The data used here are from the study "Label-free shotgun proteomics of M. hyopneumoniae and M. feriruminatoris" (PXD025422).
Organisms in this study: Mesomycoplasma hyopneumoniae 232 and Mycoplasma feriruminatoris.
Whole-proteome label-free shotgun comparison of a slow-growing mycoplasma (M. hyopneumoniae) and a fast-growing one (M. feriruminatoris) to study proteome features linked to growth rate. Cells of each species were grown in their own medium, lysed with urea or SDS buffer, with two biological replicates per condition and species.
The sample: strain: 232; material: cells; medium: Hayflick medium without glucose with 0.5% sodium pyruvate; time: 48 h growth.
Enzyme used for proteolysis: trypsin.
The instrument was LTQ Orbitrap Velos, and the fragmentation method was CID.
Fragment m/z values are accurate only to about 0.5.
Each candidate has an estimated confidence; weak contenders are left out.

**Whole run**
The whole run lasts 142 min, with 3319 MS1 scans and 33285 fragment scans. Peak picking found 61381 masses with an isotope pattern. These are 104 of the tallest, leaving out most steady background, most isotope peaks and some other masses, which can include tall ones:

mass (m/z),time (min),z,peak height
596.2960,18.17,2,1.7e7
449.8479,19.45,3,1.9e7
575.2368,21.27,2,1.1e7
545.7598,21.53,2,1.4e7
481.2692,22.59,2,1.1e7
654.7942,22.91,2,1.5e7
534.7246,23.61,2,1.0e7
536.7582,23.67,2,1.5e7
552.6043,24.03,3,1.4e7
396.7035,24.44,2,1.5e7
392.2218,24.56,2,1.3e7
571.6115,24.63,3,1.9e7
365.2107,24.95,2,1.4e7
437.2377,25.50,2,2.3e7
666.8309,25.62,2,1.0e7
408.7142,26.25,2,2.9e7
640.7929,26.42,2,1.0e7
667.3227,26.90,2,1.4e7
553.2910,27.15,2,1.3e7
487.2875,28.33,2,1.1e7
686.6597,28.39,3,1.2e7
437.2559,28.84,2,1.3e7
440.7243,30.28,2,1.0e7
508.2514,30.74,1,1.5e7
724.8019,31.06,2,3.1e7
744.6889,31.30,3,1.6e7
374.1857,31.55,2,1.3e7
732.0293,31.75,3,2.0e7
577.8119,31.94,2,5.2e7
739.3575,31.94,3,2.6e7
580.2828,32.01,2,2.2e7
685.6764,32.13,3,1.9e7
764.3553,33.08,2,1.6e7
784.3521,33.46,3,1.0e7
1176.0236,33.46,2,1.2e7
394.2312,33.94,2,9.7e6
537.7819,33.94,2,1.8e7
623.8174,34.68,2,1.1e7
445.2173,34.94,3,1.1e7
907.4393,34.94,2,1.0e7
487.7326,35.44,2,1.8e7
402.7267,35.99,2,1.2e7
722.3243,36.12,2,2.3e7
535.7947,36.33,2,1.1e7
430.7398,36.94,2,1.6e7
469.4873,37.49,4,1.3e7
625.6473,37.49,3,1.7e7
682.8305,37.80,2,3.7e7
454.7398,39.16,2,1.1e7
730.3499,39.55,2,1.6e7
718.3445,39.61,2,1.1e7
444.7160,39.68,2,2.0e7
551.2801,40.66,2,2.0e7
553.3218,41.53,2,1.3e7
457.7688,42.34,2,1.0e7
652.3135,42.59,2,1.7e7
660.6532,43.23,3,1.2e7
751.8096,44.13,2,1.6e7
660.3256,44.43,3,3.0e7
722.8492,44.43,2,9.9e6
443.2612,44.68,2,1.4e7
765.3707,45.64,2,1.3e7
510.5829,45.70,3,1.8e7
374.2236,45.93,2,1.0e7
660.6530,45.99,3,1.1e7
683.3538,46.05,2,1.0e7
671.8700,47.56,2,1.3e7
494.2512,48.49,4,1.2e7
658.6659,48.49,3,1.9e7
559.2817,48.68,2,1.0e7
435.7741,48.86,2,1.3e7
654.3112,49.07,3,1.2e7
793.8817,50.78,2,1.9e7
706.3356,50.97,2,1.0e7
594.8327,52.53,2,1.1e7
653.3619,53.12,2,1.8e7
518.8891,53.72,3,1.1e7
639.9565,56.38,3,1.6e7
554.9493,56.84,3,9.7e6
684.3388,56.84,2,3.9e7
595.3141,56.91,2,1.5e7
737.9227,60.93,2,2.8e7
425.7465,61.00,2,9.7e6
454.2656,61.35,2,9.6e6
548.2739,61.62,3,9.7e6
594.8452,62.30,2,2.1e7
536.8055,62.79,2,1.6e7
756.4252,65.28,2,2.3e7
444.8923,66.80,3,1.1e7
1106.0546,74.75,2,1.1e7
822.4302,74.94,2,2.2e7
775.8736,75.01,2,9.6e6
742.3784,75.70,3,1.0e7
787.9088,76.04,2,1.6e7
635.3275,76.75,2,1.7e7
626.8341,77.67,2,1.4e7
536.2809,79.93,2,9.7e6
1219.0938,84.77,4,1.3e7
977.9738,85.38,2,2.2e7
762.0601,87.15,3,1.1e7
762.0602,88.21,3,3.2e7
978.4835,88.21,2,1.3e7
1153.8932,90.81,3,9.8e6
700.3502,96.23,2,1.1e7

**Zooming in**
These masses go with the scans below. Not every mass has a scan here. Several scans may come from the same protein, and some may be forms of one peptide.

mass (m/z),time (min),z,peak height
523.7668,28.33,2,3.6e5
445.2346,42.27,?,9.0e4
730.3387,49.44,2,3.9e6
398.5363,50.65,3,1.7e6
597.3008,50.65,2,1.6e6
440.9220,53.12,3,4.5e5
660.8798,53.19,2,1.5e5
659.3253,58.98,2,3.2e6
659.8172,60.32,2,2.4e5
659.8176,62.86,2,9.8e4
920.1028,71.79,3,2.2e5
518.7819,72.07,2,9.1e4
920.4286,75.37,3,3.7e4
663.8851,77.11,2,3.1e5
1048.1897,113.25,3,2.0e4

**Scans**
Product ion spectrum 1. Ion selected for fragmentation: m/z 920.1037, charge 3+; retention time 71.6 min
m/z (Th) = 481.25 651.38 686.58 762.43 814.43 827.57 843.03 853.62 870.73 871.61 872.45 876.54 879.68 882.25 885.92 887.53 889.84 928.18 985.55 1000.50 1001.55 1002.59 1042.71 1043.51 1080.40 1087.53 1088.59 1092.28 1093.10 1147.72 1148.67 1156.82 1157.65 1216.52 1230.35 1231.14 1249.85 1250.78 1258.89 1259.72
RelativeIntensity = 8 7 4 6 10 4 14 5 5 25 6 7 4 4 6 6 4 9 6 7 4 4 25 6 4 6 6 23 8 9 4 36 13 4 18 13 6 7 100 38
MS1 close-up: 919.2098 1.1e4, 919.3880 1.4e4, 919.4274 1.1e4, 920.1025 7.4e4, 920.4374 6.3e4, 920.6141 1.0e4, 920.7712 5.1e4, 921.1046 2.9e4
Peptide call: NQGFEVNDLGPKNEESVSYAVYGNK
Estimated probability: 99%
What each peak is:
1258.89: y23 2+
1156.82: y21 2+
871.61: y16 2+
1042.71: y19 2+
1092.28: y20 2+
1230.35: y22 2+
843.03: y15 2+
814.43: y7
928.18: y17 2+
1147.72: y21-H2O 2+
481.25: y4
651.38: y6
1087.53: y10
985.55: y18 2+
1216.52: y11

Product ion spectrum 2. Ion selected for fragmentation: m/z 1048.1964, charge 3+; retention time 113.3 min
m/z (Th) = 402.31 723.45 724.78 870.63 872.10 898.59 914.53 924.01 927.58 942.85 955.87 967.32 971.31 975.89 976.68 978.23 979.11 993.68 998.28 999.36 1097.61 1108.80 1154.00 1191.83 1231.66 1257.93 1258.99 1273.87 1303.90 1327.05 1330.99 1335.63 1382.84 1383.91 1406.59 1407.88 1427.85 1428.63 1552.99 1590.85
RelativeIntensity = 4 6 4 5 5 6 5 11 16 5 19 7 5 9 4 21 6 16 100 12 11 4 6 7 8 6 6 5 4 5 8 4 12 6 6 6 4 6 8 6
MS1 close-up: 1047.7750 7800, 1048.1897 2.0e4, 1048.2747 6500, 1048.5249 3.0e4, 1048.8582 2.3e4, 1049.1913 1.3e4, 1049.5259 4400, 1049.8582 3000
Peptide call: LANFLLENPEQIGIAIC[Trioxidation]GTGLGM[Oxidation]SYALNR
Estimated probability: 35%
What each peak is:
927.58: y8
1382.84: b12
1097.61: y10
1552.99: b14
723.45: y6
898.59: b8-NH3
1406.59: y13
1590.85: y15
1383.91: b12 isotope
872.10: y17-H2O 2+
870.63: y7
402.31: y3
1427.85: b27 2+
1108.80: b21 2+

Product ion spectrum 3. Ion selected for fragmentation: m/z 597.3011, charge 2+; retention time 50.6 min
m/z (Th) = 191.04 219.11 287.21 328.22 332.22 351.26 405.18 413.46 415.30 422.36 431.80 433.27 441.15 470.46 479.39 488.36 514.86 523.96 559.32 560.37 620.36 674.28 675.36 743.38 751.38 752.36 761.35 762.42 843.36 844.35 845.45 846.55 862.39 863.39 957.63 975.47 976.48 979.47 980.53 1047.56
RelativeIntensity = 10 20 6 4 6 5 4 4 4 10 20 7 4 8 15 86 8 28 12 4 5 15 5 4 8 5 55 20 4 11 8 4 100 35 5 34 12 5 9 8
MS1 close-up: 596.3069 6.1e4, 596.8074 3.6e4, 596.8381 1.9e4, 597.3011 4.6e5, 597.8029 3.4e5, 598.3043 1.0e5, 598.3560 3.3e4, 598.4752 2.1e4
Peptide call: FAITSDHAGFK
Estimated probability: 99%
What each peak is:
862.39: y8
488.36: y9 2+
761.35: y7
863.39: y8 isotope
975.47: y9
523.96: y10 2+
219.11: b2
762.42: y7 isotope
431.80: y8 2+
479.39: y9-H2O 2+
674.28: y6
976.48: y9 isotope
559.32: y5
844.35: y8-H2O
422.36: y4 or b8 2+
191.04: a2
1047.56: b10
514.86: y10-H2O 2+
433.27: b4
332.22: b3
957.63: y9-H2O
351.26: y3
675.36: y6 isotope
560.37: y5 isotope
743.38: y7-H2O
415.30: b4-H2O
843.36: b8

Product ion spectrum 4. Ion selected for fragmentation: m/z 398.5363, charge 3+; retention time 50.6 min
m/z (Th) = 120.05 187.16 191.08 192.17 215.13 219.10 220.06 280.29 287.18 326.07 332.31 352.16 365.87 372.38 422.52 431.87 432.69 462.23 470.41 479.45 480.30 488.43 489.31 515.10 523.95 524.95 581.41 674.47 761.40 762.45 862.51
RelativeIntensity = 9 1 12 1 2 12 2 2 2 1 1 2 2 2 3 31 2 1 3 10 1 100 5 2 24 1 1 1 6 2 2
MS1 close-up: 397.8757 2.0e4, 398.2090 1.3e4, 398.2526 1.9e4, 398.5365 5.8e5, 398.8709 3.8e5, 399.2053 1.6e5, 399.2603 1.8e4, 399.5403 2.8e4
Same neutral mass as scan 3, at another charge and at about the same time. Recurring here: that scan's b2, y7, y8, y8 2+, y9 2+ and y10 2+.
Peptide call: FAITSDHAGFK
Estimated probability: 99%
What each peak is:
488.43: y9 2+
431.87: y8 2+
523.95: y10 2+
191.08: a2
219.10: b2
479.45: y9-H2O 2+
120.05: immonium F
761.40: y7
762.45: y7 isotope
862.51: y8

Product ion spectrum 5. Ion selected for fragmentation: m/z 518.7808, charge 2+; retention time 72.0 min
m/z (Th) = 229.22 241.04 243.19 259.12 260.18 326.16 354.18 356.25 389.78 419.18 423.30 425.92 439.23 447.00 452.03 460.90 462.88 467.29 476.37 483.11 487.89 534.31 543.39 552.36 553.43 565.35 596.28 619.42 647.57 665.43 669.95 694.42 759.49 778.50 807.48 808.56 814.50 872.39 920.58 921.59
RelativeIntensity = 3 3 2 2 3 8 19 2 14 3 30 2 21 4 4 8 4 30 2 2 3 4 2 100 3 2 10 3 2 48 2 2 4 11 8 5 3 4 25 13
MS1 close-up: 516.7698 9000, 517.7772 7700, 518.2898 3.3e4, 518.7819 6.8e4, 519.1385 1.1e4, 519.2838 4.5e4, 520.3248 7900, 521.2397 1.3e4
Peptide call: EEIIEYLK
Estimated probability: 99%
What each peak is:
552.36: y4
665.43: y5
467.29: b4-H2O
423.30: y3
354.18: b3-H2O
389.78: y6 2+
778.50: y6
596.28: b5-H2O
759.49: b6-H2O
872.39: b7-H2O
534.31: y4-H2O
260.18: y2
241.04: b2-H2O
553.43: y4 isotope
259.12: b2
243.19: y2-NH3

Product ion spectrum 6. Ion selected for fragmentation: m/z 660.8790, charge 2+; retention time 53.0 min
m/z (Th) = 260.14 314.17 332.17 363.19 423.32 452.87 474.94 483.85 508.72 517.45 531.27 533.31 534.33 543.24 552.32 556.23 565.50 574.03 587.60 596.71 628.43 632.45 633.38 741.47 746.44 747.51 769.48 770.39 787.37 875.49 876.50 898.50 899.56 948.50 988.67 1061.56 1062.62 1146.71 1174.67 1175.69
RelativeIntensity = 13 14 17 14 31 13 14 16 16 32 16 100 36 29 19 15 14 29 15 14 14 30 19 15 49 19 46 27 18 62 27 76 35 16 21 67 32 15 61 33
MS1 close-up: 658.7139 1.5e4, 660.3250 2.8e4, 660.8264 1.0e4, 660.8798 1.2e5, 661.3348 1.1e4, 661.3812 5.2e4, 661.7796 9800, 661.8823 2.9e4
Relative to scan 5, the neutral mass is about 284.20 Da heavier. Shared peaks include scan 5's y2, y3 and y4. Shifted by that mass: scan 5's b2 to 543.24 (b4 here).
Peptide call: RKEEIIEYLK
Estimated probability: 99%
What each peak is:
898.50: b7
1061.56: b8
1174.67: b9
769.48: b6
899.56: b7 isotope
1175.69: b9 isotope
1062.62: b8 isotope
423.32: y3
543.24: b4
574.03: y9-H2O 2+
770.39: b6 isotope
552.32: y4
531.27: b8 2+
1146.71: a9 or y9-H2O
741.47: a6
628.43: a5
260.14: y2

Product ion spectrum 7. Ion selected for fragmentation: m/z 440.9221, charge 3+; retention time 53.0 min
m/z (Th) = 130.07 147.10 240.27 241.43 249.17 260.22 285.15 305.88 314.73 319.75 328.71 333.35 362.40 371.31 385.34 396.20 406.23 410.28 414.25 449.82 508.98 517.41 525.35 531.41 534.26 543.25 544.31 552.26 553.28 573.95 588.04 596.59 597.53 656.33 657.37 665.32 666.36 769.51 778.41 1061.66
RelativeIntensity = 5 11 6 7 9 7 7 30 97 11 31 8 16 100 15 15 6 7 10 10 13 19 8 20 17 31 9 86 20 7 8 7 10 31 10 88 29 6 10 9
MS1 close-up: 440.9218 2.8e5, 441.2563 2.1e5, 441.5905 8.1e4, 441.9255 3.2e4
Same neutral mass as scan 6, at another charge and at about the same time. Recurring here: that scan's b4, b6, b8, b8 2+, y2 and y4.
Peptide call: RKEEIIEYLK
Estimated probability: 99%
What each peak is:
665.32: y5
552.26: y4
656.33: b5
328.71: b5 2+
543.25: b4
666.36: y5 isotope
531.41: b8 2+
553.28: y4 isotope
534.26: y4-H2O
396.20: b3-H2O
385.34: b6 2+
147.10: y1
319.75: b5-H2O 2+
414.25: b3
657.37: b5 isotope
449.82: b7 2+
778.41: y6
544.31: b4 isotope
1061.66: b8
333.35: y5 2+
588.04: b9 2+
525.35: b4-H2O
573.95: y9-H2O 2+
285.15: b2
260.22: y2
406.23: y3-NH3
769.51: b6
130.07: y1-NH3

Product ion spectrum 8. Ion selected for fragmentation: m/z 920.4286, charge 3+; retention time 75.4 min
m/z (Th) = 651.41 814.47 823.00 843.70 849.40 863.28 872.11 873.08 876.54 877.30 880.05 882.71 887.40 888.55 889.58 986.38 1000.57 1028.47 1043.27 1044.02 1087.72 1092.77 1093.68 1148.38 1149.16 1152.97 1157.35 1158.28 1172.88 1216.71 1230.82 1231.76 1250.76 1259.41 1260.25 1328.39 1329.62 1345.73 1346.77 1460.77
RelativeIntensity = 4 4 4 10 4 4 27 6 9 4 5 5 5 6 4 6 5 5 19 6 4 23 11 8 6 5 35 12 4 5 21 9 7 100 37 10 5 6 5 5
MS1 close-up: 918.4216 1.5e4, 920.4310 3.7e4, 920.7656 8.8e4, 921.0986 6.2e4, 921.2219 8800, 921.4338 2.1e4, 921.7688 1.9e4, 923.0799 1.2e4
Compared with scan 1, the neutral mass is about 0.97 Da heavier. Recurring here: scan 1's y6, y7, y10, y11, y16 2+, y20 2+ and y22 2+.
Peptide call: NQGFEVNDLGPKN[Deamidated]EESVSYAVYGNK
Estimated probability: 90%
What each peak is:
1259.41: y23 2+
1157.35: y21 2+
872.11: y16 2+
1092.77: y20 2+
1230.82: y22 2+
1043.27: y19 2+
843.70: y15 2+
876.54: y24-H2O 3+ or a8
1345.73: y12
1000.57: y9
1346.77: y12 isotope
887.40: b8-NH3
1460.77: y13
1216.71: y11
814.47: y7
1087.72: y10
651.41: y6

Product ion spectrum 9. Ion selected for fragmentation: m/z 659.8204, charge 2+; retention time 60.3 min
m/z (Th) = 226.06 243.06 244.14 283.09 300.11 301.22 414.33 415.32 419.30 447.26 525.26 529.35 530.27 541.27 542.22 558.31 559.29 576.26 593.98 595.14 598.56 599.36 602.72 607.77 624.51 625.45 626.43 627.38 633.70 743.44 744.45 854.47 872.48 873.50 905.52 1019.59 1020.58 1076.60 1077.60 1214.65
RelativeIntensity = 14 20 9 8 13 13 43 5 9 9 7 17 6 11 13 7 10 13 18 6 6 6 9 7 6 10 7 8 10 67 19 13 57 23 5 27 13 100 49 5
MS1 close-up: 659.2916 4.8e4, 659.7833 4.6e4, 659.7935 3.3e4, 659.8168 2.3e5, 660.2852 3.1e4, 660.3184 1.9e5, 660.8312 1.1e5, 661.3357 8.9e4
Peptide call: NQGFEVN[Deamidated]DLGPK
Estimated probability: 95%
What each peak is:
1076.60: y10
743.44: y7
872.48: y8
1077.60: y10 isotope
414.33: y4
1019.59: y9
873.50: y8 isotope
243.06: b2
744.45: y7 isotope
593.98: y11-H2O 2+
529.35: y5
226.06: b2-NH3
1020.58: y9 isotope
300.11: b3
854.47: y8-H2O
301.22: y3
576.26: b5
559.29: b5-NH3
602.72: y11 2+
419.30: a4
447.26: b4
283.09: b3-NH3
627.38: y6-NH3
558.31: b5-H2O
530.27: y5 isotope
415.32: y4 isotope
905.52: b8

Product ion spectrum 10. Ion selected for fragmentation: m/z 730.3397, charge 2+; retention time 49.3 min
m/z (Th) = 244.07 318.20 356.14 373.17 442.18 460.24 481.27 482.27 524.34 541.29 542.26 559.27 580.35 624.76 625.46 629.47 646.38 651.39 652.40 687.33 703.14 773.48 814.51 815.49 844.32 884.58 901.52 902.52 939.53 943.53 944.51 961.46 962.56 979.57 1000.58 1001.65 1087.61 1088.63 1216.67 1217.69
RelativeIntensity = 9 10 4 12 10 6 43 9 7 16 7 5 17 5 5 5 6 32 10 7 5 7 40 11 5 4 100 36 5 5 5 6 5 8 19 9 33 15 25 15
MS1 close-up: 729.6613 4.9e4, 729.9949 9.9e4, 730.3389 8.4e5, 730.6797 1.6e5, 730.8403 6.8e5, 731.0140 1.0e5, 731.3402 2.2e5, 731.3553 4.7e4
Compared with scan 1, this peptide measures about 1298.62 Da lighter. Recurring here: scan 1's y4, y6, y7, y10 and y11.
Peptide call: NEESVSYAVYGNK
Estimated probability: 99%
What each peak is:
901.52: y8
481.27: y4
814.51: y7
902.52: y8 isotope
1087.61: y10
651.39: y6
1216.67: y11
1000.58: y9
580.35: y5
541.29: b5-H2O
1217.69: y11 isotope
1088.63: y10 isotope
373.17: b3
815.49: y7 isotope
442.18: b4-H2O
318.20: y3
652.40: y6 isotope
1001.65: y9 isotope
244.07: b2
482.27: y4 isotope
979.57: b9
646.38: b6
460.24: b4
961.46: b9-H2O
559.27: b5
884.58: y8-NH3
356.14: b3-NH3

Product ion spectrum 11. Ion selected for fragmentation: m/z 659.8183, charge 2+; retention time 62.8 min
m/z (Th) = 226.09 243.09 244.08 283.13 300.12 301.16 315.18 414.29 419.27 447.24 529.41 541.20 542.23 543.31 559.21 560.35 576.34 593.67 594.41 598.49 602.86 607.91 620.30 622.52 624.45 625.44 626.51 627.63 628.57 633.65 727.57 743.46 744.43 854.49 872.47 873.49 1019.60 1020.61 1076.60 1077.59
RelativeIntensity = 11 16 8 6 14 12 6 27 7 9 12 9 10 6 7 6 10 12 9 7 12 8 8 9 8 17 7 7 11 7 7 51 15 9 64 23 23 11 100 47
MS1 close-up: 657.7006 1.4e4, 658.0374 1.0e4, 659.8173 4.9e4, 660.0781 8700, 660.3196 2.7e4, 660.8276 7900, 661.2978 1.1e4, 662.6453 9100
Same precursor as scan 9, but 2 min later. The peaks in common include scan 9's b5, y4, y5, y7, y8, y9, y10 and y11 2+.
Peptide call: NQGFEVN[Deamidated]DLGPK
Estimated probability: 95%
What each peak is:
1076.60: y10
872.47: y8
743.46: y7
1077.59: y10 isotope
414.29: y4
1019.60: y9
873.49: y8 isotope
243.09: b2
744.43: y7 isotope
300.12: b3
529.41: y5
602.86: y11 2+
1020.61: y9 isotope
226.09: b2-NH3
576.34: b5
854.49: y8-H2O
447.24: b4
419.27: a4
559.21: b5-NH3
283.13: b3-NH3

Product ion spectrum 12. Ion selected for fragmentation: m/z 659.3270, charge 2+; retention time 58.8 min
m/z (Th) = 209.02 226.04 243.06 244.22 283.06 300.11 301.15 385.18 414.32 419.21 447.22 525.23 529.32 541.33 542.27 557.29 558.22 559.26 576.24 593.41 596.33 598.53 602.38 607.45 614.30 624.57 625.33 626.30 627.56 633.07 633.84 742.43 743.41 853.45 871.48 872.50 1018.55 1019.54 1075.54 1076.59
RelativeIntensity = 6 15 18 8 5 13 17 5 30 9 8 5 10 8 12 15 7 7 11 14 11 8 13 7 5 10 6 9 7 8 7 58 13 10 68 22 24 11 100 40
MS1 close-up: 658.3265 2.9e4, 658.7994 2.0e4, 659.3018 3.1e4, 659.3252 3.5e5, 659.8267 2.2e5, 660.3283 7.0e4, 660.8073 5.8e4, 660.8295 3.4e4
Against scan 11, the neutral mass is about 0.98 Da lighter. Recurring here: scan 11's b2, b3, b4, b5, y4, y5 and y11 2+.
Peptide call: NQGFEVNDLGPK
Estimated probability: 99%
What each peak is:
1075.54: y10
871.48: y8
742.43: y7
1076.59: y10 isotope
414.32: y4
1018.55: y9
872.50: y8 isotope
243.06: b2
301.15: y3
226.04: b2-NH3
593.41: y11-H2O 2+
743.41: y7 isotope
602.38: y11 2+
300.11: b3
1019.54: y9 isotope
576.24: b5
853.45: y8-H2O
529.32: y5
626.30: y6-NH3
419.21: a4
244.22: y2
447.22: b4
283.06: b3-NH3

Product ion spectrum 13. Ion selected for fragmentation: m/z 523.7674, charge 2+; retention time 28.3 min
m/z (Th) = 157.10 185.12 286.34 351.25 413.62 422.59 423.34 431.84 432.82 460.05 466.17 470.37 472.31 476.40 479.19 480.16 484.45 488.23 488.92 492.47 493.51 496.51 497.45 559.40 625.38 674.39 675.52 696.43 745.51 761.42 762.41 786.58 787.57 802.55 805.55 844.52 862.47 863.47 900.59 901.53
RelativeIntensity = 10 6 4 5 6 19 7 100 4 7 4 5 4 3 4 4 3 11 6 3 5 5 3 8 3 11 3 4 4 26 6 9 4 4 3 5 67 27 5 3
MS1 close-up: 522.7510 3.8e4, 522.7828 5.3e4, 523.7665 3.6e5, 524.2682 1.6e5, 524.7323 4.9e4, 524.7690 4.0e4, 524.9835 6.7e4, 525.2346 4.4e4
Against scan 4, the neutral mass is about 147.07 Da lighter. Recurring here: scan 4's y7, y8 and y8 2+.
Peptide call: AITSDHAGFK
Estimated probability: 99%
What each peak is:
431.84: y8 2+
862.47: y8
863.47: y8 isotope
761.42: y7
674.39: y6
488.23: b5
157.10: a2
559.40: y5
185.12: b2
762.41: y7 isotope
470.37: b5-H2O
900.59: b9
844.52: y8-H2O
351.25: y3
286.34: b3
696.43: b7
901.53: b9 isotope
675.52: y6 isotope
625.38: b6

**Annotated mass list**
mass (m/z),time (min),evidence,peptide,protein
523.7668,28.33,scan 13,AITSDHAGFK,mhp594
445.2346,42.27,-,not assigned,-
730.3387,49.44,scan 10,NEESVSYAVYGNK,mhp594
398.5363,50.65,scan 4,FAITSDHAGFK,mhp594
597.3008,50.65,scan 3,FAITSDHAGFK,mhp594
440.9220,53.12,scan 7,RKEEIIEYLK,mhp594
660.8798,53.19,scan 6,RKEEIIEYLK,mhp594
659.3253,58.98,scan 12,NQGFEVNDLGPK,mhp594
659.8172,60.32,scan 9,NQGFEVN[Deamidated]DLGPK,mhp594
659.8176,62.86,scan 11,NQGFEVN[Deamidated]DLGPK,mhp594
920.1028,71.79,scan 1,NQGFEVNDLGPKNEESVSYAVYGNK,mhp594
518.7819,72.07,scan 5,EEIIEYLK,mhp594
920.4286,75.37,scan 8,NQGFEVNDLGPKN[Deamidated]EESVSYAVYGNK,mhp594
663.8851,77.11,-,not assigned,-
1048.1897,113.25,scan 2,LANFLLENPEQIGIAIC[Trioxidation]GTGLGM[Oxidation]SYALNR (only a guess),"mhp594, if the peptide is right"

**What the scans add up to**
- Scans 1, 3, 4, 5, 6, 7, 8, 9, 10, 11, 12 and 13: 7 peptides of Ribose-5-phosphate isomerase (mhp594, Q5ZZW3, Mesomycoplasma hyopneumoniae). These scans cover residues 5-50 of its 144 residues. Scan 2 may belong here too.